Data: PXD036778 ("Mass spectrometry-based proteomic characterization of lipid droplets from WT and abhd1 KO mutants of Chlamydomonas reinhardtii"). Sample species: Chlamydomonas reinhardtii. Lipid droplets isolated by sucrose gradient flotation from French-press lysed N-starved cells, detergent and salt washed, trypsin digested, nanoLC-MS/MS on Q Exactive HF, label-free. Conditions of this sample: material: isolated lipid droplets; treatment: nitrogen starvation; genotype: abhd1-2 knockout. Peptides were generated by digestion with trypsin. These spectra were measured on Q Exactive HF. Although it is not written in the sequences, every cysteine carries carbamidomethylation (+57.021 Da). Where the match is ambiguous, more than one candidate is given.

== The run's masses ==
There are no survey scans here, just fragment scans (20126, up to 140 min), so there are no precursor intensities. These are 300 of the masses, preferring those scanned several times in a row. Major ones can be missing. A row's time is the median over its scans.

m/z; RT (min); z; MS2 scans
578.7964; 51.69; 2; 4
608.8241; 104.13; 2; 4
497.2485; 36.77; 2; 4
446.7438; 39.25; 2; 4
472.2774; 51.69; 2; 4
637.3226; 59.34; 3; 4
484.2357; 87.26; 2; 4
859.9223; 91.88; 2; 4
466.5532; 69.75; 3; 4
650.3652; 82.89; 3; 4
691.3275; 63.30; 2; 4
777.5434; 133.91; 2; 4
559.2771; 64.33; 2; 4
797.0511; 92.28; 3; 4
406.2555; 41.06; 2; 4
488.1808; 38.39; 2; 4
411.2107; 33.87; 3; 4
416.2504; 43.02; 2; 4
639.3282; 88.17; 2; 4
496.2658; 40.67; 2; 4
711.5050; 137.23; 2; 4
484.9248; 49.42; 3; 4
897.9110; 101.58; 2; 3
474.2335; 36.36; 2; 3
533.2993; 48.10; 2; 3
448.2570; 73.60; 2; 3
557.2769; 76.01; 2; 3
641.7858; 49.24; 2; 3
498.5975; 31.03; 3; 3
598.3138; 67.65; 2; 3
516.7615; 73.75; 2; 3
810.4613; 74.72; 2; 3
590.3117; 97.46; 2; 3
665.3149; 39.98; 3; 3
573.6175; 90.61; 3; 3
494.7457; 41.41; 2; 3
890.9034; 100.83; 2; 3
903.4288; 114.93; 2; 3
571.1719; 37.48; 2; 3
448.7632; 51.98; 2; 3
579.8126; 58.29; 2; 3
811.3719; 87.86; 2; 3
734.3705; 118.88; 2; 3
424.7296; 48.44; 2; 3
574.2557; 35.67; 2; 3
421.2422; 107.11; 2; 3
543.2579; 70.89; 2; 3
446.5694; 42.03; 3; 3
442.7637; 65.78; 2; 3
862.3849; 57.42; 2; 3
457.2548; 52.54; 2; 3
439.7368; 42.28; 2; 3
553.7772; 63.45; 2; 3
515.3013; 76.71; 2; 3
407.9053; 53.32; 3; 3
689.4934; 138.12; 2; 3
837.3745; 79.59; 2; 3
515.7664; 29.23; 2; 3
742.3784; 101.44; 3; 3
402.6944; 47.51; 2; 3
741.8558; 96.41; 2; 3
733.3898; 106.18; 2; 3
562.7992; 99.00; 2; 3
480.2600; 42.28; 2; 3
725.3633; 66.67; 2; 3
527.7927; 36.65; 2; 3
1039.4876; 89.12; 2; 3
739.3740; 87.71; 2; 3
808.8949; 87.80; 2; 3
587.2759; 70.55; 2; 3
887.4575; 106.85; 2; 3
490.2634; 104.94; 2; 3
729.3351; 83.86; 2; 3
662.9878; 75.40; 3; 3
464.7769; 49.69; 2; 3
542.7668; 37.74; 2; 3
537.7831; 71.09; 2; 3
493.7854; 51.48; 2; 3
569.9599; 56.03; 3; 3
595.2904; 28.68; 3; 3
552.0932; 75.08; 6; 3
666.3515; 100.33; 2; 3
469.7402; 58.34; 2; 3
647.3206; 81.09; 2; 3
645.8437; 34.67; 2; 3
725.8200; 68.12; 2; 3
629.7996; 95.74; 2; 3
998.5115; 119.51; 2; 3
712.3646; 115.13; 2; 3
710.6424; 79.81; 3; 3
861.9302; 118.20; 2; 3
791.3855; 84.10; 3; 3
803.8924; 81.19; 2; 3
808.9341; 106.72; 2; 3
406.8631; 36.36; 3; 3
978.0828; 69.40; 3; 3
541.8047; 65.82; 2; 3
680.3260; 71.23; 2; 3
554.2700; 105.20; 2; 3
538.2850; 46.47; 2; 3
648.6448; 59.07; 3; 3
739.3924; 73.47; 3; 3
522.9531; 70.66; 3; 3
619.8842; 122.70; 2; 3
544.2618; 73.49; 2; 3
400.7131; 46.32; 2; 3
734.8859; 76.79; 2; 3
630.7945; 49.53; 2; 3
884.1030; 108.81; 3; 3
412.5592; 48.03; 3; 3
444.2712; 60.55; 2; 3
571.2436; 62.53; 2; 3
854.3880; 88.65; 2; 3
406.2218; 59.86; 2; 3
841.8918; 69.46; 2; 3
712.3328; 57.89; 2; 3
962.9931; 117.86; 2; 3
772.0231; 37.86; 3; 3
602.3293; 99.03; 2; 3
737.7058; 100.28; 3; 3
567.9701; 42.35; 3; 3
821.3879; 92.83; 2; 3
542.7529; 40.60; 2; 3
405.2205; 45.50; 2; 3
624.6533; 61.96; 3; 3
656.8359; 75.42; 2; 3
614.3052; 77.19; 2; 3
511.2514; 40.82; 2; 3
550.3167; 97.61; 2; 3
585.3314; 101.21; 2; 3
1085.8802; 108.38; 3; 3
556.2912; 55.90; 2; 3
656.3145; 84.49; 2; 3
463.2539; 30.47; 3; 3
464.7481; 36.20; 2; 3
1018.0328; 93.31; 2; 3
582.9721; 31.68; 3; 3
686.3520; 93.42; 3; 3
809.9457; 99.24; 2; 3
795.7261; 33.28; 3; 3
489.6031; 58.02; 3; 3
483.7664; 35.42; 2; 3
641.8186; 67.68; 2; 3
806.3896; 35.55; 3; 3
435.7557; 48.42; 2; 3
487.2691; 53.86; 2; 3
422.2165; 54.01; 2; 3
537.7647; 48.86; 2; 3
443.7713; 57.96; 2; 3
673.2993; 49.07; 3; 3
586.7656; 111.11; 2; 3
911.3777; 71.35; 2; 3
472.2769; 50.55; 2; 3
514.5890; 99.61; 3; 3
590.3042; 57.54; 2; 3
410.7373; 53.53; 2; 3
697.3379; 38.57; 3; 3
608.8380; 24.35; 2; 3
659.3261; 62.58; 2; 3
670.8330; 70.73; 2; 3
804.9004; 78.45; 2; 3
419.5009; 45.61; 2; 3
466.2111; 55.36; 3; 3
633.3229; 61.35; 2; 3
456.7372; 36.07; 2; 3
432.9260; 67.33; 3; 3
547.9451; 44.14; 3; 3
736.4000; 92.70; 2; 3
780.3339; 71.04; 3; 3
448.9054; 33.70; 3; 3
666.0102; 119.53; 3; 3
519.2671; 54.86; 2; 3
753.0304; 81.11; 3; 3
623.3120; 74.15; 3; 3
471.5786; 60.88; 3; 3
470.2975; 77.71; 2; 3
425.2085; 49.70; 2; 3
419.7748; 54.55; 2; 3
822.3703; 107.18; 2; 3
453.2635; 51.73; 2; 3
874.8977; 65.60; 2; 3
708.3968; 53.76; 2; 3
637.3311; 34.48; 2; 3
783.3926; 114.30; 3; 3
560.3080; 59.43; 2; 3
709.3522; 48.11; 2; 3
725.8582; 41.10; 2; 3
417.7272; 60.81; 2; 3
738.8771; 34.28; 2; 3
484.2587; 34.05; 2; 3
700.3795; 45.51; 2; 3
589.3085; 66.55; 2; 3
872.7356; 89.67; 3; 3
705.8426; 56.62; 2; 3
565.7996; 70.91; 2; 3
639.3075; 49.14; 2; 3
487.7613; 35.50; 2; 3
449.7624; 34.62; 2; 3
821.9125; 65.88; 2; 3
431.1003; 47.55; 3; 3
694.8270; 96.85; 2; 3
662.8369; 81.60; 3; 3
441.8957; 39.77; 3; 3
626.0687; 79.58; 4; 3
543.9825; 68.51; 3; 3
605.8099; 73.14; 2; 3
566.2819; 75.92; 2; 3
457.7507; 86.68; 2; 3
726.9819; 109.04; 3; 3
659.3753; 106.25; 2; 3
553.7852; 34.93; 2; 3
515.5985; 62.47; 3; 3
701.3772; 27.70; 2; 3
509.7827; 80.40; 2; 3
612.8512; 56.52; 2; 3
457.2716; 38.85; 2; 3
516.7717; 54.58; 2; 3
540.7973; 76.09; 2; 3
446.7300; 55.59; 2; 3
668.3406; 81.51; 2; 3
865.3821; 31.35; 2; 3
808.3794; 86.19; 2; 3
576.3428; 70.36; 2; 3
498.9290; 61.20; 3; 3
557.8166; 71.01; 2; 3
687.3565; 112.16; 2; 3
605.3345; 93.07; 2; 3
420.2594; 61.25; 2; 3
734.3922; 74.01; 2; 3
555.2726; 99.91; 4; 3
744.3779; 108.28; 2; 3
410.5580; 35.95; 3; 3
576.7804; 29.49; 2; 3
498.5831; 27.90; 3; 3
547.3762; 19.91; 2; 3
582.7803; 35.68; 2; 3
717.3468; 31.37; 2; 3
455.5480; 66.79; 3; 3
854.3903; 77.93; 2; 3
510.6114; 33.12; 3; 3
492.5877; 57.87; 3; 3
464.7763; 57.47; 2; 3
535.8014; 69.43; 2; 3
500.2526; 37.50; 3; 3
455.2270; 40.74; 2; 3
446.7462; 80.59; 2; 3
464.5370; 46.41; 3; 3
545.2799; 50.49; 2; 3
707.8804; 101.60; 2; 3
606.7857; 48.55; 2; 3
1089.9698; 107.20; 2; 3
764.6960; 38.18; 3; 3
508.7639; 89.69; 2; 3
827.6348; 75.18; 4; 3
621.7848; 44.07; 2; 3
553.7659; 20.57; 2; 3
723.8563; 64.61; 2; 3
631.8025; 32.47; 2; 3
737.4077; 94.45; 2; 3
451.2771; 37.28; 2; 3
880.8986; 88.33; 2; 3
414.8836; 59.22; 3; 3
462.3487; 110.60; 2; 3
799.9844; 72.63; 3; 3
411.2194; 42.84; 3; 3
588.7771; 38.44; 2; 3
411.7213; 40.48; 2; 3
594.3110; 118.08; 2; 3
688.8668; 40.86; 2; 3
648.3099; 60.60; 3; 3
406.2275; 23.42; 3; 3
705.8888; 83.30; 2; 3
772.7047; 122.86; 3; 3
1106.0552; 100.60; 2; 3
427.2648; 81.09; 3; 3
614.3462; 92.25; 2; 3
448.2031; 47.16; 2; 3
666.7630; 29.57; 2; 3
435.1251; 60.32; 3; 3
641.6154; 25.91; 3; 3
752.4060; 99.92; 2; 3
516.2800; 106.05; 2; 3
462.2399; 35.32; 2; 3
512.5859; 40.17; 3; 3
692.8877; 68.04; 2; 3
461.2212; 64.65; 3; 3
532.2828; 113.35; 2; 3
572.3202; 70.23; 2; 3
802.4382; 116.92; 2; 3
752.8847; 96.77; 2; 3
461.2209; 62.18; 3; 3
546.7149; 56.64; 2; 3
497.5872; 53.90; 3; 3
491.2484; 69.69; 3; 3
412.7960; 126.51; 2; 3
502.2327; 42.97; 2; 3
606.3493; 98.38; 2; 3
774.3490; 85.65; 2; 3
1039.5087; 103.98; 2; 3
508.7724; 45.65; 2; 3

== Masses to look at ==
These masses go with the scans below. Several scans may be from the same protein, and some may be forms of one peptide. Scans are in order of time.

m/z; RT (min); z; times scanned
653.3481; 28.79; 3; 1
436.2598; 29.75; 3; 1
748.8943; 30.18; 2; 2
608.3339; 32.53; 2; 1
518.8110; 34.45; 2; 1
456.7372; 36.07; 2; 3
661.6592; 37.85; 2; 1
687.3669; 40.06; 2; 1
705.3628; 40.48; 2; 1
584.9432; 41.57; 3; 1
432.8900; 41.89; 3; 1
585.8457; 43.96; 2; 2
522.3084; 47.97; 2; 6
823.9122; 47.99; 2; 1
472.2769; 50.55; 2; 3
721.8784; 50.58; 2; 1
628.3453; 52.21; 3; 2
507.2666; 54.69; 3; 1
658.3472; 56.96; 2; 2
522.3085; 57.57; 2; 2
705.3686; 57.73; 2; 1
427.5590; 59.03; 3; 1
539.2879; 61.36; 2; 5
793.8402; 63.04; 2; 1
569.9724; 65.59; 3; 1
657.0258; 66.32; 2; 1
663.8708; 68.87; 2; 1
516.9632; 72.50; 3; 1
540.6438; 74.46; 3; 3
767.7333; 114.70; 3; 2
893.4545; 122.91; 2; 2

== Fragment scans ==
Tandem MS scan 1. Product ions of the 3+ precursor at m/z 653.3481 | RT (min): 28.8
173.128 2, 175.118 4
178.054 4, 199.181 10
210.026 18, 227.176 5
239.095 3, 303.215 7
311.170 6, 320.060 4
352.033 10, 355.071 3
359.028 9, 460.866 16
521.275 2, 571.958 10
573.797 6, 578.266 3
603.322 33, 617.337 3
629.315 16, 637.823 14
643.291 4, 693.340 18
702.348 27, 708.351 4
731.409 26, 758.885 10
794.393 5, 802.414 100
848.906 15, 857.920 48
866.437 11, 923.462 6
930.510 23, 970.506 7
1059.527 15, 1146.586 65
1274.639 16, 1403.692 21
Labelled peaks: 175.118 [y1 +R], 303.215 [y2 +K], 603.322 [y5 +GNE], 731.409 [y6 +K], 930.510 [y8 +QA], 1146.586 [y10 +SE], 573.797 [y10++], 1274.639 [y11 +Q], 637.823 [y11++], 1403.692 [y12 +E], 702.348 [y12++], 758.885 [y13++ +I], 802.414 [y14++ +S], 866.437 [y15++ +Q], 227.176 [b2 +IL], 521.275 [y9-H2O++], 629.315 [y11-NH3++], 693.340 [y12-H2O++], 857.920 [y15-NH3++], 199.181 [a2]
Rank 1: ILQSIEQSEQAKGNEKR
ID confidence: 0.99

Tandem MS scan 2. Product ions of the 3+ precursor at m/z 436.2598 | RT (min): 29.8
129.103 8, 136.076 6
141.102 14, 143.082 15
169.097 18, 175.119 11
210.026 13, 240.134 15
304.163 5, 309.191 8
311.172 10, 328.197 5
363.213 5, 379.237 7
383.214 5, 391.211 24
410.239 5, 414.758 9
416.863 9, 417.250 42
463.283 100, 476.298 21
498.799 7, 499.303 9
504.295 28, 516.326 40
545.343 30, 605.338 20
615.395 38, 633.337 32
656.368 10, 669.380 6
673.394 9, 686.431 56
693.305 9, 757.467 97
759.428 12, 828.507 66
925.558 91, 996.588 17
Labelled peaks: 175.119 [y1 +R], 516.326 [y4 +VKN], 615.395 [y5 +V], 686.431 [y6 +A], 757.467 [y7 +A], 379.237 [y7++], 828.507 [y8 +A], 414.758 [y8++], 925.558 [y9 +P], 463.283 [y9++], 996.588 [y10 +A], 498.799 [y10++], 143.082 [b2 +AA], 311.172 [b4 +AP], 499.303 [y4-NH3], 141.102 [AP-CO internal], 169.097 [AP internal], 240.134 [AAP internal], 410.239 [PAAAV internal]
Rank 1: AAAPAPAAAVVKNR
ID confidence: 0.99
Apparently also in the isolation window: RAYLEQKLER (3+, m/z 435.91): 304.163 [y2], 391.211 [b3], 504.295 [b4], 545.343 [y4], 633.337 [b5]

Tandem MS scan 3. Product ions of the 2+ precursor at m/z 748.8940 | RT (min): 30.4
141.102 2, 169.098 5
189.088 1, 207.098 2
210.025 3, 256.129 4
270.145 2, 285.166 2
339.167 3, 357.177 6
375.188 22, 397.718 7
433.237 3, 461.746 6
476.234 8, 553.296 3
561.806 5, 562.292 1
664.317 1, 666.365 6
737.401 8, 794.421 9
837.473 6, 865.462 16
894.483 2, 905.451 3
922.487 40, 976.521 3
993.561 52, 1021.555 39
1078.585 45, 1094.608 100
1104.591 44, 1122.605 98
Labelled peaks: 207.098 [y2 +ST], 375.188 [y4 +PA], 476.234 [y5 +T], 285.166 [b2 +QR], 666.365 [b7], 737.401 [b8 +A], 794.421 [b9 +G], 397.718 [b9++], 865.462 [b10 +A], 433.237 [b10++], 922.487 [b11 +G], 461.746 [b11++], 1021.555 [b12 +V], 1122.605 [b13 +T], 561.806 [b13++], 189.088 [y2-H2O], 357.177 [y4-H2O], 905.451 [b11-NH3], 1104.591 [b13-H2O], 553.296 [b13-NH3++], 837.473 [a10], 993.561 [a12], 1094.608 [a13], 141.102 [PA-CO internal], 169.098 [PA internal], 256.129 [PAS internal], 270.145 [TPA internal]
Rank 1: QRPAAAAAGAGVTPAST
ID confidence: 0.99

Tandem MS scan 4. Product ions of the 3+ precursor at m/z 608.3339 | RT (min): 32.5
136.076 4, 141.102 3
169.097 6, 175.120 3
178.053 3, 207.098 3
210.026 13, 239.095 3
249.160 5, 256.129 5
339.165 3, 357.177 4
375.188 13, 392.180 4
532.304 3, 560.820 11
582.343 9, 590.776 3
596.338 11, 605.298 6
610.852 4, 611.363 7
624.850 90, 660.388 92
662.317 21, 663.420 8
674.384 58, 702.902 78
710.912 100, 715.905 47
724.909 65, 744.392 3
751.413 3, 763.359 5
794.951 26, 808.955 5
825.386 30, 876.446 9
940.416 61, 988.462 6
Relative to scan 3, this peptide measures about 326.21 Da heavier. The peaks in common include that scan's y2 and y4. Moved by the same mass, divided by the ion's charge: scan 3's b9++ to 560.820 (b12++ here), b10++ to 596.338 (b13++ here), b11++ to 624.850 (b14++ here), b13++ to 724.909 (b16++ here).
Labelled peaks: 207.098 [y2 +ST], 375.188 [y4 +PA], 532.304 [b11++], 560.820 [b12++ +G], 596.338 [b13++ +A], 624.850 [b14++ +G], 674.384 [b15++ +V], 724.909 [b16++ +T], 808.955 [b18++ +PA], 357.177 [y4-H2O], 715.905 [b16-H2O++], 256.129 [PAS internal]
Rank 1: GLRQRPAAAAAGAGVTPAST
ID confidence: 0.90

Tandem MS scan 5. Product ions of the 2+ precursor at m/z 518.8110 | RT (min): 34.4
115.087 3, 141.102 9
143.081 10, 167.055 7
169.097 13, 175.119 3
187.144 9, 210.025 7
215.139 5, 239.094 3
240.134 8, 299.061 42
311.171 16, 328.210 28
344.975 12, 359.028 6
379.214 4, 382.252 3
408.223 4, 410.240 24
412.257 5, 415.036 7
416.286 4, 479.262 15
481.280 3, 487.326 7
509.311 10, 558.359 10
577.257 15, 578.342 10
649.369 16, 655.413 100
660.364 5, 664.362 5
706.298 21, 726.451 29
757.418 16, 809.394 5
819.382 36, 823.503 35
Against scan 2, this peptide measures about 270.15 Da lighter. Recurring here: scan 2's b2 and b4. Shifted by that mass, divided by the ion's charge: that scan's y6 to 416.286 (y4 here), y7 to 487.326 (y5 here), y8 to 558.359 (y6 here), y9 to 655.413 (y7 here), y9++ to 328.210 (y7++ here).
Labelled peaks: 416.286 [y4], 487.326 [y5 +A], 558.359 [y6 +A], 655.413 [y7 +P], 328.210 [y7++], 726.451 [y8 +A], 823.503 [y9 +P], 412.257 [y9++], 143.081 [b2 +AA], 311.171 [b4 +AP], 479.262 [b6 +AP], 115.087 [a2], 141.102 [AP-CO internal], 169.097 [AP internal], 240.134 [AAP internal], 408.223 [PAPAA internal], 410.240 [PAAAV internal], 509.311 [PAAAVV internal]
Rank 1: AAAPAPAAAVVK
ID confidence: 0.99

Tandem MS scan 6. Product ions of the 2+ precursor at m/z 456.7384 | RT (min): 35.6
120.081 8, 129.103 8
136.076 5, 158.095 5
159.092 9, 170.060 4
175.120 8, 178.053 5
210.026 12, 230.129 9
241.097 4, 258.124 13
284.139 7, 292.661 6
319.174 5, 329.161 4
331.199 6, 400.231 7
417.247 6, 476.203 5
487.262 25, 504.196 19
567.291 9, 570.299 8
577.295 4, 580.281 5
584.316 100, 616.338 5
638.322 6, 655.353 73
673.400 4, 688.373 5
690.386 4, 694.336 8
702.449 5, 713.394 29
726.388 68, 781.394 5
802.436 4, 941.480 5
Labelled peaks: 175.120 [y1 +R], 400.231 [y4 +GPA], 487.262 [y5 +S], 584.316 [y6 +P], 292.661 [y6++], 655.353 [y7 +A], 726.388 [y8 +A], 258.124 [b2 +WA], 329.161 [b3 +A], 567.291 [y6-NH3], 638.322 [y7-NH3], 319.174 [y7-H2O++], 230.129 [a2], 159.092 [immonium W]
Rank 1: WAAPSGPAR
ID confidence: 0.99

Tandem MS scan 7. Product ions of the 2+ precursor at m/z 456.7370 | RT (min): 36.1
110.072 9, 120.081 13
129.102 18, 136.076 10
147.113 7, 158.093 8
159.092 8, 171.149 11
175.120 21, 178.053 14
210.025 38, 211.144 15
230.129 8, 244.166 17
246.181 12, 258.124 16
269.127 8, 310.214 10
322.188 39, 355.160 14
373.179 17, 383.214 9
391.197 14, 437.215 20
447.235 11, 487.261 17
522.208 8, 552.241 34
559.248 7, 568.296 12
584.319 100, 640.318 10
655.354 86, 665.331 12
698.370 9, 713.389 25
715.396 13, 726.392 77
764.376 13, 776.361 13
The same precursor as scan 6. The peaks in common include that scan's b2, y1, y5, y6, y7 and y8.
Labelled peaks: 175.120 [y1 +R], 487.261 [y5], 584.319 [y6 +P], 655.354 [y7 +A], 726.392 [y8 +A], 258.124 [b2 +WA], 158.093 [y1-NH3], 230.129 [a2], 159.092 [immonium W]
Rank 1: WAAPSGPAR
ID confidence: 0.99

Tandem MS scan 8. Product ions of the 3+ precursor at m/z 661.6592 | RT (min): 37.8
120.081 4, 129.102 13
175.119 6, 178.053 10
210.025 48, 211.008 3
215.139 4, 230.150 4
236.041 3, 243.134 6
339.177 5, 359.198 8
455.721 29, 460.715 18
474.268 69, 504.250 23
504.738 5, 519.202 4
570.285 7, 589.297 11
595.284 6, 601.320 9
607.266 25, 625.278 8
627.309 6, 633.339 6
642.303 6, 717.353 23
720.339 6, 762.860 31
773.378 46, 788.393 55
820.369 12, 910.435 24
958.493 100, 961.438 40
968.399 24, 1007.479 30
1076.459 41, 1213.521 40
Labelled peaks: 570.285 [y6], 627.309 [y7 +G], 961.438 [y11], 1076.459 [y12 +D], 1213.521 [y13 +H], 607.266 [y13++], 762.860 [y16++ +PTI], 820.369 [y17++ +D], 230.150 [b2 +TK], 129.102 [y1-H2O]
Rank 1: TKIDPTIHDGGGYGPGGPDK at M+1
ID confidence: 0.90

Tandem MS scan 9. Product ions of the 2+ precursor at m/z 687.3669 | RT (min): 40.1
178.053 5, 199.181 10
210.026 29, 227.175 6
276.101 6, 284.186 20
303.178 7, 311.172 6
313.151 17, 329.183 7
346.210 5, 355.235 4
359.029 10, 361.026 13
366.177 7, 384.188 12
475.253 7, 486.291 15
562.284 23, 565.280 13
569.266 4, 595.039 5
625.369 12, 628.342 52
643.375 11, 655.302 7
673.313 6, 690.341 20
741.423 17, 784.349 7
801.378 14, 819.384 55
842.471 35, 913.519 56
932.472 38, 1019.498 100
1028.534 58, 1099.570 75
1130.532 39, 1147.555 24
Compared with scan 1, the neutral mass is about 584.30 Da lighter. Recurring here: that scan's b2. Moved by the same mass: that scan's y8 to 346.210 (y3 here), y10 to 562.284 (y5 here), y11 to 690.341 (y6 here), y12 to 819.384 (y7 here).
Labelled peaks: 346.210 [y3 +QAK], 475.253 [y4 +E], 562.284 [y5 +S], 690.341 [y6 +Q], 819.384 [y7 +E], 932.472 [y8 +I], 1019.498 [y9 +S], 1147.555 [y10 +Q], 227.175 [b2 +IL], 355.235 [b3 +Q], 1028.534 [b9], 329.183 [y3-NH3], 673.313 [y6-NH3], 801.378 [y7-H2O], 1130.532 [y10-NH3], 565.280 [y10-H2O++], 199.181 [a2]
Rank 1: ILQSIEQSEQAK
ID confidence: 0.99
Apparently also in the isolation window: M(ox)QADATLPVEQR (2+, m/z 687.84): 276.101 [b2], 303.178 [y2], 628.342 [y5], 741.423 [y6], 842.471 [y7], 1099.570 [y10]

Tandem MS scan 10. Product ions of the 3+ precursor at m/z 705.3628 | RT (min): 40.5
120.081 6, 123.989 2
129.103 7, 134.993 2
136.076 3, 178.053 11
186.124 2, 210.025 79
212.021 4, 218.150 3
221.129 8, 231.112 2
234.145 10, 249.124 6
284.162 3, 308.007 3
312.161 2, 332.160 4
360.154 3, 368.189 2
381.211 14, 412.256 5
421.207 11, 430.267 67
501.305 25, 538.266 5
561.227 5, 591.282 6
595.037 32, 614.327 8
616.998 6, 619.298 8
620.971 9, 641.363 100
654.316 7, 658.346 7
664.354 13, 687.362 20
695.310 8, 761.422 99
Labelled peaks: 234.145 [y2 +SK], 430.267 [y4 +PV], 501.305 [y5 +A], 761.422 [y7 +PY], 381.211 [y7++], 249.124 [b2 +FT], 368.189 [b7++], 129.103 [y1-H2O], 412.256 [y4-H2O], 231.112 [b2-H2O], 360.154 [b3-H2O], 221.129 [a2], 186.124 [GK internal], 284.162 [PVS internal], 332.160 [PYA internal], 120.081 [immonium F], 136.076 [immonium Y]
Rank 1: FTEGKTATAQTTNPYAPVSK at M+2
ID confidence: 0.90

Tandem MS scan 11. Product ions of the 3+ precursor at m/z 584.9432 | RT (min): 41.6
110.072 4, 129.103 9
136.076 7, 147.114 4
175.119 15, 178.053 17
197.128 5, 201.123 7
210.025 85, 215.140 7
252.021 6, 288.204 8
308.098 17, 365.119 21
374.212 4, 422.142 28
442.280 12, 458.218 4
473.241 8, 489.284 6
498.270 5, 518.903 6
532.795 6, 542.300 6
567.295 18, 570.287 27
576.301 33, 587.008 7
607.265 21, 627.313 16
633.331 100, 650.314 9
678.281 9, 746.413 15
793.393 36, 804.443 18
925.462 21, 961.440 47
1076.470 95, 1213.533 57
Labelled peaks: 147.114 [y1 +K], 473.241 [y5], 570.287 [y6 +P], 627.313 [y7 +G], 961.440 [y11], 1076.470 [y12 +D], 1213.533 [y13 +H], 607.265 [y13++], 129.103 [y1-H2O], 201.123 [a2], 110.072 [immonium H], 136.076 [immonium Y]
Rank 1: IDPTIHDGGGYGPGGPDK
ID confidence: 0.90

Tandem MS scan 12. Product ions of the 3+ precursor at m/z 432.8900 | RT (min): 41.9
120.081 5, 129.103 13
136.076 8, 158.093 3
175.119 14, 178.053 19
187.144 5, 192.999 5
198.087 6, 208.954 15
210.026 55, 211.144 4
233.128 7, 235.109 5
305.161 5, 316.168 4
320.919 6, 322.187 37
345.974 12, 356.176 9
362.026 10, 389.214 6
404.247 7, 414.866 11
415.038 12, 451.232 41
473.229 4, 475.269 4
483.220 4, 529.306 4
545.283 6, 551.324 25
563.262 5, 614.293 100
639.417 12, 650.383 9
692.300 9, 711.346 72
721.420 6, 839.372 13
Labelled peaks: 175.119 [y1 +R], 322.187 [y2 +F], 451.232 [y3 +E], 614.293 [y4 +Y], 711.346 [y5 +P], 356.176 [y5++], 158.093 [y1-NH3], 305.161 [y2-NH3], 120.081 [immonium F], 136.076 [immonium Y]
Rank 1: LKQDTPYEFR
ID confidence: 0.99

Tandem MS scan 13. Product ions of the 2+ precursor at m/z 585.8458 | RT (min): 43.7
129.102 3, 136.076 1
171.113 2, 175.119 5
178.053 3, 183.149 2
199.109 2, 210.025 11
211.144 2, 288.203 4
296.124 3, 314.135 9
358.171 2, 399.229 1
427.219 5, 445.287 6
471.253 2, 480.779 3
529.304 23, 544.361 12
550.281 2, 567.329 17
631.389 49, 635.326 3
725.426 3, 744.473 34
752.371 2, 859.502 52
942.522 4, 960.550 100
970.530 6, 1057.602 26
Labelled peaks: 175.119 [y1 +R], 445.287 [y4 +AKA], 544.361 [y5 +V], 631.389 [y6 +S], 744.473 [y7 +L], 859.502 [y8 +D], 960.550 [y9 +T], 480.779 [y9++], 1057.602 [y10 +P], 529.304 [y10++], 211.144 [b2 +LP], 427.219 [b4 +TD], 183.149 [a2], 171.113 [VA internal], 199.109 [PT internal], 296.124 [PTD-H2O internal], 314.135 [PTD internal]
Rank 1: LPTDLSVAKAR
ID confidence: 0.99

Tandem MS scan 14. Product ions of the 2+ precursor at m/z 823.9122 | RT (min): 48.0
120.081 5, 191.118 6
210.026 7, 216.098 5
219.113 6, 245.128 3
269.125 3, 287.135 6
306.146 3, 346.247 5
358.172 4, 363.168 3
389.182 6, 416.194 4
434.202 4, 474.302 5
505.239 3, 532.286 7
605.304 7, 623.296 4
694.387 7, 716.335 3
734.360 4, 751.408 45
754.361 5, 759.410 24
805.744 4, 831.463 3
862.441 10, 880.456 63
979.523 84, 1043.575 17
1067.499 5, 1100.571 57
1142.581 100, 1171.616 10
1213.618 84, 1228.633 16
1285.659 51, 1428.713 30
Labelled peaks: 346.247 [y3 +KAK], 474.302 [y4 +Q], 694.387 [y6 +GY], 751.408 [y7 +G], 880.456 [y8 +E], 979.523 [y9 +V], 1142.581 [y10 +Y], 1213.618 [y11 +A], 1428.713 [y14 +SGA], 219.113 [b2 +FA], 306.146 [b3 +S], 363.168 [b4 +G], 434.202 [b5 +A], 505.239 [b6 +A], 862.441 [y8-H2O], 416.194 [b5-H2O], 191.118 [a2], 216.098 [ASG internal], 287.135 [ASGA internal], 120.081 [immonium F]
Rank 1: FASGAAYVEGGYQKAK
ID confidence: 0.99
Apparently also in the isolation window: GGSASGGAGGGGLGGLGGGVSR (2+, m/z 822.91): 532.286 [y6], 759.410 [y9], 1171.616 [y15], 1228.633 [y16], 1285.659 [y17]

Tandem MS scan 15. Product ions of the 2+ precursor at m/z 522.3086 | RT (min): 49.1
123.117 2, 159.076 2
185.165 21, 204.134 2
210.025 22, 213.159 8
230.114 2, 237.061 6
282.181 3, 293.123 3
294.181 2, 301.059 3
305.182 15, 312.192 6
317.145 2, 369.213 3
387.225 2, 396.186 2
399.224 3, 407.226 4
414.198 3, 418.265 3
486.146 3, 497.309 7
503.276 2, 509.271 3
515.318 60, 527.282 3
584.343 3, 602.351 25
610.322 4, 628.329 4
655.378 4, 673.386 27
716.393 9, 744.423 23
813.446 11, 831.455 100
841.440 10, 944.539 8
Labelled peaks: 204.134 [y2 +GK], 305.182 [y3 +T], 418.265 [y4 +L], 515.318 [y5 +P], 602.351 [y6 +S], 673.386 [y7 +A], 744.423 [y8 +A], 831.455 [y9 +S], 944.539 [y10 +L], 213.159 [b2 +VL], 497.309 [y5-H2O], 584.343 [y6-H2O], 655.378 [y7-H2O], 813.446 [y9-H2O], 407.226 [y9-H2O++], 282.181 [b3-H2O], 185.165 [a2], 159.076 [SA internal], 230.114 [SAA internal], 294.181 [PLT-H2O internal], 312.192 [PLT internal], 317.145 [SAAS internal], 369.213 [ASPL internal], 399.224 [SPLT internal]
Rank 1: VLSAASPLTGK
ID confidence: 0.99

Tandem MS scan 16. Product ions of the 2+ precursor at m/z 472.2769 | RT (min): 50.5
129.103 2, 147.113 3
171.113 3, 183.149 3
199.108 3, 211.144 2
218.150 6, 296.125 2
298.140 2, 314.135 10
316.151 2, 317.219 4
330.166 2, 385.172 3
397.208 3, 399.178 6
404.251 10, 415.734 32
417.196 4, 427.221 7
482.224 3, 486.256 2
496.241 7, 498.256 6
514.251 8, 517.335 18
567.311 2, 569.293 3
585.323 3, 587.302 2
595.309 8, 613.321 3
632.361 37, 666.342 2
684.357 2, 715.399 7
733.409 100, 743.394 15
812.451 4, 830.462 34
Against scan 13, the neutral mass is about 227.14 Da lighter. Shared peaks include scan 13's b2 and b4. Shifted by that mass: that scan's y4 to 218.150 (y2 here), y5 to 317.219 (y3 here), y6 to 404.251 (y4 here), y7 to 517.335 (y5 here), y8 to 632.361 (y6 here).
Labelled peaks: 147.113 [y1 +K], 218.150 [y2 +A], 317.219 [y3 +V], 404.251 [y4 +S], 517.335 [y5 +L], 632.361 [y6 +D], 733.409 [y7 +T], 830.462 [y8 +P], 415.734 [y8++], 211.144 [b2 +LP], 427.221 [b4 +TD], 129.103 [y1-H2O], 715.399 [y7-H2O], 812.451 [y8-H2O], 183.149 [a2], 171.113 [VA internal], 199.108 [PT internal], 296.125 [PTD-H2O internal], 298.140 [DLS-H2O internal], 314.135 [PTD internal], 316.151 [DLS internal], 330.166 [TDL internal], 417.196 [TDLS internal], 514.251 [PTDLS internal], 613.321 [PTDLSV internal]
Rank 1: LPTDLSVAK
ID confidence: 0.99

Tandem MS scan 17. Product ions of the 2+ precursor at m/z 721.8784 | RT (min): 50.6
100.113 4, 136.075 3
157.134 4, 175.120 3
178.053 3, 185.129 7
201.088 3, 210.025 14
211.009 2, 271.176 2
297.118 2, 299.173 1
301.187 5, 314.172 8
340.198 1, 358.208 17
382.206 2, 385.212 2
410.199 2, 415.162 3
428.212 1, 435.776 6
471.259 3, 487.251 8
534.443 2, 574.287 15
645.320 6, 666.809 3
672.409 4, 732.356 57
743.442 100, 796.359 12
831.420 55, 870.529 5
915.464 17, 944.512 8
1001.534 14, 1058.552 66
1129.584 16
Labelled peaks: 301.187 [y3 +PGK], 358.208 [y4 +G], 487.251 [y5 +E], 574.287 [y6 +S], 645.320 [y7 +A], 732.356 [y8 +S], 831.420 [y9 +V], 944.512 [y10 +L], 1001.534 [y11 +G], 1058.552 [y12 +G], 1129.584 [y13 +A], 185.129 [b2 +LA], 314.172 [b3 +E], 385.212 [b4 +A], 340.198 [y4-H2O], 157.134 [a2], 201.088 [AE internal], 299.173 [AGGL internal]
Rank 1: LAEAGGLVSASEGPGK
ID confidence: 0.99

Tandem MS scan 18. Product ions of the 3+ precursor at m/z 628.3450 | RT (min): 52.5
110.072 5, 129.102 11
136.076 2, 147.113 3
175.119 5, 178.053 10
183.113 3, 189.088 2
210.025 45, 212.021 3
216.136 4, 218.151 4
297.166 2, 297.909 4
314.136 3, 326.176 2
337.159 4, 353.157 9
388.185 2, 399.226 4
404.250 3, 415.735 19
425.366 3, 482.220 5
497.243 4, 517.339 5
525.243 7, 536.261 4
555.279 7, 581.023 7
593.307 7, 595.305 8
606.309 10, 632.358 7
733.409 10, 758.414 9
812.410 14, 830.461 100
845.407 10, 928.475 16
Against scan 16, this peptide measures about 939.47 Da heavier. Recurring here: that scan's y1, y2, y4, y5, y6, y7, y8 and y8++.
Labelled peaks: 147.113 [y1 +K], 218.151 [y2 +A], 404.250 [y4 +SV], 517.339 [y5 +L], 632.358 [y6 +D], 733.409 [y7 +T], 830.461 [y8 +P], 415.735 [y8++], 189.088 [b2 +ST], 388.185 [b4 +AQ], 525.243 [b5 +H], 129.102 [y1-H2O], 606.309 [b6-H2O], 216.136 [SK internal], 314.136 [PTD internal], 110.072 [immonium H]
Rank 1: STAQHVTSKLPTDLSVAK
ID confidence: 0.99

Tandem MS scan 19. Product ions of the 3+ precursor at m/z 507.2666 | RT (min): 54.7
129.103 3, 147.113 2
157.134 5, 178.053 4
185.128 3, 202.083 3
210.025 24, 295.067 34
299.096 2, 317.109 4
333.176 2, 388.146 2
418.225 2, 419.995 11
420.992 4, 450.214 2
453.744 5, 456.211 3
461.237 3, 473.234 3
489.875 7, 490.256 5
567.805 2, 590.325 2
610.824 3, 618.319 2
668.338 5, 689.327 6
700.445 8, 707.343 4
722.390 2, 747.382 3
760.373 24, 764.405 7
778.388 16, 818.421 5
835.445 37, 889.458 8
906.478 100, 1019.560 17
Labelled peaks: 147.113 [y1 +K], 333.176 [y3 +AD], 461.237 [y5 +GA], 764.405 [y7 +FR], 835.445 [y8 +A], 418.225 [y8++], 906.478 [y9 +A], 453.744 [y9++], 1019.560 [y10 +I], 610.824 [y12++ +SN], 668.338 [y13++ +D], 185.128 [b2 +LA], 129.103 [y1-H2O], 747.382 [y7-NH3], 818.421 [y8-NH3], 889.458 [y9-NH3], 157.134 [a2], 202.083 [SN internal], 299.096 [DSN-H2O internal], 317.109 [DSN internal], 388.146 [ADSN internal]
Rank 1: LADSNIAAFRGAADK
ID confidence: 0.99

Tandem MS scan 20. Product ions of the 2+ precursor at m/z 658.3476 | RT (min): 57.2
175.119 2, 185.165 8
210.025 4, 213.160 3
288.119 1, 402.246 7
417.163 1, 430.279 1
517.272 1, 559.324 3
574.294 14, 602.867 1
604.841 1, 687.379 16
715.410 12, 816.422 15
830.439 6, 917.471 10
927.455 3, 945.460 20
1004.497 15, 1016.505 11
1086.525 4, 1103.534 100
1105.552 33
Labelled peaks: 175.119 [y1 +R], 402.246 [y3 +VQ], 517.272 [y4 +D], 574.294 [y5 +G], 687.379 [y6 +I], 816.422 [y7 +E], 945.460 [y8 +E], 1016.505 [y9 +A], 1103.534 [y10 +S], 213.160 [b2 +LV], 927.455 [y8-H2O], 185.165 [a2], 288.119 [SAE internal], 417.163 [SAEE internal]
Rank 1: LVSAEEIGDVQR
ID confidence: 0.99

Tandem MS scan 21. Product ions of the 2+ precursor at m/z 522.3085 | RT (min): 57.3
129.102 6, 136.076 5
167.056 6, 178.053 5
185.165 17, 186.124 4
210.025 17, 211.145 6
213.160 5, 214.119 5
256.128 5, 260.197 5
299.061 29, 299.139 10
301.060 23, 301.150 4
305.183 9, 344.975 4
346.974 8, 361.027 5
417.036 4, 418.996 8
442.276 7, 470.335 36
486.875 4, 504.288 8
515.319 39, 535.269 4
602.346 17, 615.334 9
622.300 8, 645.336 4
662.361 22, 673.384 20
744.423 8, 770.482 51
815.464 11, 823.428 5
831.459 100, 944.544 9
Same precursor as scan 15, but 8 min later. Shared peaks include that scan's b2, y3, y5, y6, y7, y8, y9 and y10.
Labelled peaks: 305.183 [y3 +TGK], 515.319 [y5 +PL], 602.346 [y6 +S], 673.384 [y7 +A], 744.423 [y8 +A], 831.459 [y9 +S], 944.544 [y10 +L], 213.160 [b2 +VL], 129.102 [y1-H2O], 186.124 [y2-H2O], 185.165 [a2], 211.145 [PL internal], 256.128 [ASP internal]
Rank 1: VLSAASPLTGK
ID confidence: 0.99

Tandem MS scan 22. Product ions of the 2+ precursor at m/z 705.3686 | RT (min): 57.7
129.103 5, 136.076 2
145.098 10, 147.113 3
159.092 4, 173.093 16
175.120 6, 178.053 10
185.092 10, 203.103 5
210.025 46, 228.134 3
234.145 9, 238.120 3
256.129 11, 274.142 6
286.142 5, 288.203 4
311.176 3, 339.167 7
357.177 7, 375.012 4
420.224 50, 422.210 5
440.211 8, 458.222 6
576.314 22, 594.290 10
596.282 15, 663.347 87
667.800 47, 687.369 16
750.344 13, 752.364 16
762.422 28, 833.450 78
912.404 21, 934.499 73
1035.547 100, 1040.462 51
Labelled peaks: 147.113 [y1 +K], 234.145 [y2 +S], 420.224 [y3 +W], 576.314 [y5 +GV], 663.347 [y6 +S], 762.422 [y7 +V], 833.450 [y8 +A], 934.499 [y9 +T], 1035.547 [y10 +T], 173.093 [b2 +TA], 274.142 [b3 +T], 129.103 [y1-H2O], 256.129 [b3-H2O], 357.177 [b4-H2O], 458.222 [b5-H2O], 145.098 [a2], 185.092 [TT-H2O internal], 203.103 [TT internal], 159.092 [immonium W]
Rank 1: TATTTTAVSGVWSK
ID confidence: 0.99
Apparently also in the isolation window: VSLAGACGVGGYGSR (2+, m/z 705.84): 175.120 [y1], 596.282 [y6], 752.364 [y8], 912.404 [y9], 1040.462 [y11]

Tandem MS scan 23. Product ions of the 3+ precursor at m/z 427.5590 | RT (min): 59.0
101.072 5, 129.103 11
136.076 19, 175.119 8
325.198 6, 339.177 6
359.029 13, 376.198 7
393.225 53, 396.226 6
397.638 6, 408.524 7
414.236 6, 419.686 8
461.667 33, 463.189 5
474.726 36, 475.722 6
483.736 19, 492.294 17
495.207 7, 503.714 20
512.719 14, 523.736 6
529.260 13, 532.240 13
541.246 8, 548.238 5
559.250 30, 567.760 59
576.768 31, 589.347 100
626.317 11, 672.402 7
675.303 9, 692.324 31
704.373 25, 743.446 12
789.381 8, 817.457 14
Labelled peaks: 175.119 [y1 +R], 393.225 [y3 +FA], 492.294 [y4 +V], 589.347 [y5 +P], 704.373 [y6 +D], 817.457 [y7 +I], 692.324 [b6], 789.381 [b7 +P], 376.198 [y3-NH3], 675.303 [b6-NH3], 414.236 [GDKI internal], 136.076 [immonium Y]
Rank 1: YGDKIDPVFAR
ID confidence: 0.99

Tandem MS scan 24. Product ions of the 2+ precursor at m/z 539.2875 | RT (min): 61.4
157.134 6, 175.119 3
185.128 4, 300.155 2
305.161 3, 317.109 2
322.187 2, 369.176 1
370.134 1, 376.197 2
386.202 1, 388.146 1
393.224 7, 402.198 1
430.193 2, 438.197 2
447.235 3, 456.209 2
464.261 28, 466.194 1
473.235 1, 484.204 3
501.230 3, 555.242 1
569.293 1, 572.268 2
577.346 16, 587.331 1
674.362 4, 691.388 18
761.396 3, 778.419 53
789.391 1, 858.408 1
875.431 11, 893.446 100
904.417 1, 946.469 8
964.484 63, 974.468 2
Compared with scan 19, the neutral mass is about 442.22 Da lighter. The peaks in common include scan 19's b2. Shifted by that mass: that scan's y7 to 322.187 (y2 here), y8 to 393.224 (y3 here), y9 to 464.261 (y4 here), y10 to 577.346 (y5 here).
Labelled peaks: 175.119 [y1 +R], 322.187 [y2 +F], 393.224 [y3 +A], 464.261 [y4 +A], 577.346 [y5 +I], 691.388 [y6 +N], 778.419 [y7 +S], 893.446 [y8 +D], 964.484 [y9 +A], 185.128 [b2 +LA], 300.155 [b3 +D], 501.230 [b5 +SN], 305.161 [y2-NH3], 376.197 [y3-NH3], 674.362 [y6-NH3], 761.396 [y7-NH3], 875.431 [y8-H2O], 946.469 [y9-H2O], 369.176 [b4-H2O], 484.204 [b5-NH3], 157.134 [a2], 473.235 [a5], 317.109 [DSN internal], 386.202 [SNIA internal], 388.146 [ADSN internal], 430.193 [DSNI internal]
Rank 1: LADSNIAAFR
ID confidence: 0.99

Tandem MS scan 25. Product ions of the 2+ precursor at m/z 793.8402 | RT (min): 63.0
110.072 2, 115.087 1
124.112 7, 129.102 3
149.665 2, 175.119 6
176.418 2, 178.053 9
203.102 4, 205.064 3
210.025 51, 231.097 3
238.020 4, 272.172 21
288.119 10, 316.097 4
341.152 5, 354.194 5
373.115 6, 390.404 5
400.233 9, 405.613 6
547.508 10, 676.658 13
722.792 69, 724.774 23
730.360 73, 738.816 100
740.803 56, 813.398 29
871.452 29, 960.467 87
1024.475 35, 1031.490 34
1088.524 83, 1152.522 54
Labelled peaks: 175.119 [y1 +R], 272.172 [y2 +P], 400.233 [y3 +Q], 730.360 [y6 +SGW], 1024.475 [y8 +FM(ox)], 1152.522 [y10 +GA], 231.097 [b2 +TE], 288.119 [b3 +G], 813.398 [y7-CH4SO], 960.467 [y8-CH4SO], 1088.524 [y10-CH4SO], 203.102 [a2]
Rank 1: TEGM(ox)GAFM(ox)SGWQPR
ID confidence: 0.99

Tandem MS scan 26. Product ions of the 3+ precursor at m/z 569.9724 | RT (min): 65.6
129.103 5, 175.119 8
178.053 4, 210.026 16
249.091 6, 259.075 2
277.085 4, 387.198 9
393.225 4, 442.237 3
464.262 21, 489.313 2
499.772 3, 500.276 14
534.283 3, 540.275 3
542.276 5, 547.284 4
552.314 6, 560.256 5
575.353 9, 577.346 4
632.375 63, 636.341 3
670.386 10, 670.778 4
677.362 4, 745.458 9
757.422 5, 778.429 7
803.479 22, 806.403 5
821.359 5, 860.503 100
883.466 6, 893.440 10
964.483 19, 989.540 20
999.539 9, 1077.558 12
Compared with scan 24, the neutral mass is about 630.33 Da heavier. The peaks in common include that scan's y1, y3, y4, y5, y7, y8 and y9.
Labelled peaks: 175.119 [y1 +R], 393.225 [y3 +AF], 464.262 [y4 +A], 577.346 [y5 +I], 778.429 [y7 +SN], 893.440 [y8 +D], 964.483 [y9 +A], 1077.558 [y10 +L]
Rank 1: LSSSQKLADSNIAAFR
ID confidence: 0.99

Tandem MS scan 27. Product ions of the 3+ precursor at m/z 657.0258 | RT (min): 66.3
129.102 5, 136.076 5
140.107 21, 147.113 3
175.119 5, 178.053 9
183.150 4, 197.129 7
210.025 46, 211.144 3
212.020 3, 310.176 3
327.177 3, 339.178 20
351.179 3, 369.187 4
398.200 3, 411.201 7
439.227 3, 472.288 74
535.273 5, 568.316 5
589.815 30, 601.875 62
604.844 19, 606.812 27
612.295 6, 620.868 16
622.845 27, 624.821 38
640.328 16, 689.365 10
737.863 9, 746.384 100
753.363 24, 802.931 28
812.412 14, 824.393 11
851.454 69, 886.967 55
Labelled peaks: 175.119 [y1 +R], 472.288 [y4 +PLS], 589.815 [y11++], 689.365 [y13++ +AQ], 746.384 [y14++ +N], 802.931 [y15++ +I], 851.454 [y16++ +P], 886.967 [y17++ +A], 197.129 [b2 +VP], 737.863 [y14-NH3++], 183.150 [PI-CO internal], 211.144 [PI internal], 369.187 [PRD internal], 411.201 [NAQP internal]
Rank 1: VPAPINAQPSGPPRDPLSR
ID confidence: 0.90

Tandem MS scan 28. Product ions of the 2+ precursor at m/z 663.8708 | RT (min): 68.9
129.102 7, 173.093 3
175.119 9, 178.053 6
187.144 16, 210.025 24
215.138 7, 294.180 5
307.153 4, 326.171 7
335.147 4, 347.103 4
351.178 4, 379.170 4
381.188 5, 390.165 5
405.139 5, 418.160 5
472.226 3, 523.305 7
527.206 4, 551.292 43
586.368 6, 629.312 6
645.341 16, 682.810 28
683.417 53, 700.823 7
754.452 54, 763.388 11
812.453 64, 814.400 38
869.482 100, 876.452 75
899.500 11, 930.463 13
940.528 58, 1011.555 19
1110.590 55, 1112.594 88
Labelled peaks: 175.119 [y1 +R], 586.368 [y5], 683.417 [y6 +P], 754.452 [y7 +A], 869.482 [y8 +D], 940.528 [y9 +A], 1011.555 [y10 +A], 1112.594 [y11 +T], 215.138 [b2 +TI], 187.144 [a2], 173.093 [TA internal]
Rank 1: TITAADAPQVLAR
ID confidence: 0.99

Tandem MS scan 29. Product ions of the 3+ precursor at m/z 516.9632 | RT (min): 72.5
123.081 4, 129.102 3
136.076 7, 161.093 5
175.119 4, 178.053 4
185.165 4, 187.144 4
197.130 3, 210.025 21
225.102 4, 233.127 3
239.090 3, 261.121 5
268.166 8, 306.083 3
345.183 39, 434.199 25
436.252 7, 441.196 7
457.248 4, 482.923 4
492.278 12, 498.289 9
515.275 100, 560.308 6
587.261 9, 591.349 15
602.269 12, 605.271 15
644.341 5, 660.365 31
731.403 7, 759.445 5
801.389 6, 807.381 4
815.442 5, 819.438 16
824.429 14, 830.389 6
Labelled peaks: 591.349 [y5], 492.278 [b4], 660.365 [b6 +PA], 759.445 [b7 +V], 129.102 [y1-H2O], 136.076 [immonium Y]
Rank 1: KTYVPAVAQPYIAK
ID confidence: 0.45

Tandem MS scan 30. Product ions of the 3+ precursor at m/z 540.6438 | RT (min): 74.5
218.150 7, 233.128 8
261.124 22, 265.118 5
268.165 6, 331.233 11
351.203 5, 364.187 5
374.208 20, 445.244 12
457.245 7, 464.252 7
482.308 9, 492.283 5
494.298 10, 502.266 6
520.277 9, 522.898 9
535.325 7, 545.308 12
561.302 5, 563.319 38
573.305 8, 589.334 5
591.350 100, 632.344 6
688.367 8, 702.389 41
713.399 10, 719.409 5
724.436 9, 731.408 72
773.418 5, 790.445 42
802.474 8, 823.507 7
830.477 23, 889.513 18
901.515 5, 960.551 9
Labelled peaks: 218.150 [y2 +AK], 331.233 [y3 +I], 494.298 [y4 +Y], 591.350 [y5 +P], 719.409 [y6 +Q], 790.445 [y7 +A], 889.513 [y8 +V], 960.551 [y9 +A], 464.252 [b4], 563.319 [b5 +V], 731.408 [b7 +PA], 830.477 [b8 +V], 901.515 [b9 +A], 773.418 [y7-NH3], 545.308 [b5-H2O], 713.399 [b7-H2O], 535.325 [a5], 233.128 [PY-CO internal], 261.124 [PY internal], 265.118 [TY internal], 268.165 [VPA internal], 364.187 [TYV internal], 374.208 [PYI internal], 445.244 [PYIA internal], 492.283 [KTYV internal], 502.266 [QPYI internal]
Rank 1: AKTYVPAVAQPYIAK
ID confidence: 0.99

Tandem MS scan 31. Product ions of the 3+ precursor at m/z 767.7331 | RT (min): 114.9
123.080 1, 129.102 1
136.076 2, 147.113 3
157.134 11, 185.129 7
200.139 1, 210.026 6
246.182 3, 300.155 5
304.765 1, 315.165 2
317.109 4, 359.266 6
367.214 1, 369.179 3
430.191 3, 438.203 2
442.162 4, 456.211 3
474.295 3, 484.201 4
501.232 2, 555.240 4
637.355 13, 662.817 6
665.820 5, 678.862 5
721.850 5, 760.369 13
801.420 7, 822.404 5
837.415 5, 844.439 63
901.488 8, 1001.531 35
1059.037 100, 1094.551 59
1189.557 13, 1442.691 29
Relative to scan 19, this peptide measures about 781.40 Da heavier. Recurring here: that scan's b2 and y1. Shifted by that mass, divided by the ion's charge: scan 19's y9++ to 844.439 (y15++ here), y12++ to 1001.531 (y18++ here), y13++ to 1059.037 (y19++ here).
Labelled peaks: 147.113 [y1 +K], 246.182 [y2 +V], 359.266 [y3 +L], 474.295 [y4 +D], 637.355 [y5 +Y], 844.439 [y15++], 1001.531 [y18++ +SNI], 1059.037 [y19++ +D], 1094.551 [y20++ +A], 185.129 [b2 +LA], 300.155 [b3 +D], 501.232 [b5 +SN], 129.102 [y1-H2O], 369.179 [b4-H2O], 484.201 [b5-NH3], 157.134 [a2], 315.165 [SNI internal], 317.109 [DSN internal], 430.191 [DSNI internal], 442.162 [YYD internal], 136.076 [immonium Y]
Rank 1: LADSNIAAFRGAADKYYDLVK
ID confidence: 0.99

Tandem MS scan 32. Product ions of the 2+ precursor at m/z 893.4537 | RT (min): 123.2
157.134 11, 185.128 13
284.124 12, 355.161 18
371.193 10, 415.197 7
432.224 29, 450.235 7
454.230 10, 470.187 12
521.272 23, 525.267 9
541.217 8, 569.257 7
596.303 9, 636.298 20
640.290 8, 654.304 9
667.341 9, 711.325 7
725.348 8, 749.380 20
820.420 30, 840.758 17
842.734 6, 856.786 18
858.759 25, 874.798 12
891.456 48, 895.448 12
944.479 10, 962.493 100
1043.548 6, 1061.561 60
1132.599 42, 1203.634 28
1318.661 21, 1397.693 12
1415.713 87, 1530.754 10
Labelled peaks: 450.235 [y3 +W(ox)TK], 521.272 [y4 +A], 636.298 [y5 +D], 749.380 [y6 +L], 820.420 [y7 +A], 891.456 [y8 +A], 962.493 [y9 +A], 1061.561 [y10 +V], 1132.599 [y11 +A], 1203.634 [y12 +A], 1318.661 [y13 +D], 1415.713 [y14 +P], 1530.754 [y15 +D], 185.128 [b2 +AL], 371.193 [b4 +AD], 654.304 [b7 +PDA], 725.348 [b8 +A], 895.448 [b10 +VA], 432.224 [y3-H2O], 944.479 [y9-H2O], 1043.548 [y10-H2O], 1397.693 [y14-H2O], 157.134 [a2], 284.124 [ADP internal], 355.161 [PDAA internal], 454.230 [PDAAV internal], 525.267 [PDAAVA internal]
Rank 1: ALADPDAAVAAALDAW(ox)TK
ID confidence: 0.75

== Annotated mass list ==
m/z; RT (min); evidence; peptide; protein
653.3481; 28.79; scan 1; ILQSIEQSEQAKGNEKR; erb14
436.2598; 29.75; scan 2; AAAPAPAAAVVKNR; Uncharacterized protein (A0A2K3DWT3)
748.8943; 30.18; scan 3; QRPAAAAAGAGVTPAST; Uncharacterized protein (A0A2K3E421)
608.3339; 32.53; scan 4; GLRQRPAAAAAGAGVTPAST; Uncharacterized protein (A0A2K3E421)
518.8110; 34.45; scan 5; AAAPAPAAAVVK; Uncharacterized protein (A0A2K3DWT3)
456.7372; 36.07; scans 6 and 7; WAAPSGPAR; Uncharacterized protein (A0A2K3CNJ8)
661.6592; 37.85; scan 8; TKIDPTIHDGGGYGPGGPDK at M+1; Fibronectin type-III domain-containing protein (A8IW64)
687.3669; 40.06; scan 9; ILQSIEQSEQAK; erb14
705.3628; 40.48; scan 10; FTEGKTATAQTTNPYAPVSK at M+2; Uncharacterized protein (A8IPQ9)
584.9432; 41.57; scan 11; IDPTIHDGGGYGPGGPDK; Fibronectin type-III domain-containing protein (A8IW64)
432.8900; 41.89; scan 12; LKQDTPYEFR; Fibronectin type-III domain-containing protein (A8IW64)
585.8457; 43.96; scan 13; LPTDLSVAKAR; Uncharacterized protein (A0A2K3DF70)
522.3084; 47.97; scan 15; VLSAASPLTGK; Uncharacterized protein (A0A2K3DF70)
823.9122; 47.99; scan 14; FASGAAYVEGGYQKAK; Uncharacterized protein (A0A2K3DF70)
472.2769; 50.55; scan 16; LPTDLSVAK; Uncharacterized protein (A0A2K3DF70)
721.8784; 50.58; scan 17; LAEAGGLVSASEGPGK; C-CAP/cofactor C-like domain-containing protein (A0A2K3DZ21)
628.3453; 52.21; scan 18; STAQHVTSKLPTDLSVAK; Uncharacterized protein (A0A2K3DF70)
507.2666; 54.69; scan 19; LADSNIAAFRGAADK; Uncharacterized protein (A0A2K3DF70)
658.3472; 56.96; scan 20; LVSAEEIGDVQR; Uncharacterized protein (A8IPQ9)
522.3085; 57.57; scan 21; VLSAASPLTGK; Uncharacterized protein (A0A2K3DF70)
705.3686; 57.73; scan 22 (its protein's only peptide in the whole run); TATTTTAVSGVWSK; Pherophorin domain-containing protein (A0A2K3DD77) (rests on one peptide)
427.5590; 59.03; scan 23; YGDKIDPVFAR; HVA22-like protein (A8IDS5)
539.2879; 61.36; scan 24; LADSNIAAFR; Uncharacterized protein (A0A2K3DF70)
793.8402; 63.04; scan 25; TEGM(ox)GAFM(ox)SGWQPR; Mitochondrial carrier protein (A0A2K3DQ02)
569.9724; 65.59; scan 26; LSSSQKLADSNIAAFR; Uncharacterized protein (A0A2K3DF70)
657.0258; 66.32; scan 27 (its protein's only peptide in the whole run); VPAPINAQPSGPPRDPLSR; Uncharacterized protein (A8IE74) (rests on one peptide)
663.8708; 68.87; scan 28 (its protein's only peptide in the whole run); TITAADAPQVLAR; EF-hand domain-containing protein (A8IXR2) (rests on one peptide)
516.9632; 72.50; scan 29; KTYVPAVAQPYIAK (only a guess); Uncharacterized protein (A0A2K3DF70), if the peptide is right
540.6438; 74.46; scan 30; AKTYVPAVAQPYIAK; Uncharacterized protein (A0A2K3DF70)
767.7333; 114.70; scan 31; LADSNIAAFRGAADKYYDLVK; Uncharacterized protein (A0A2K3DF70)
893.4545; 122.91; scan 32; ALADPDAAVAAALDAW(ox)TK (uncertain); Uncharacterized protein (A0A2K3DF70), if the peptide is right

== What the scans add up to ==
- Scans 1 and 9: 2 peptides of 14-3-3-like protein (erb14, Q7X7A7). These scans cover residues 67-83 of its 247 residues.
- Scans 2 and 5: 2 peptides of Uncharacterized protein (CHLRE_03g167101v5, A0A2K3DWT3). These scans cover residues 43-56 of its 519 residues.
- Scans 3 and 4: 2 peptides of Uncharacterized protein (CHLRE_02g142950v5, A0A2K3E421). These scans cover residues 115-134 of its 134 residues.
- Scans 8, 11 and 12: 3 peptides of Fibronectin type-III domain-containing protein (CHLRE_13g590400v5, A8IW64). These scans cover residues 120-129 and 149-168 of its 317 residues.
- Scans 10 and 20: 2 peptides of Uncharacterized protein (CHLRE_17g705000v5, A8IPQ9). These scans cover residues 131-150 and 207-218 of its 613 residues.
- Scans 13, 14, 15, 16, 18, 19, 21, 24, 26, 30 and 31: 10 peptides of Uncharacterized protein (CHLRE_09g405500v5, A0A2K3DF70). These scans cover residues 22-50, 92-138 and 177-187 of its 255 residues. Scans 29 and 32 may belong here too.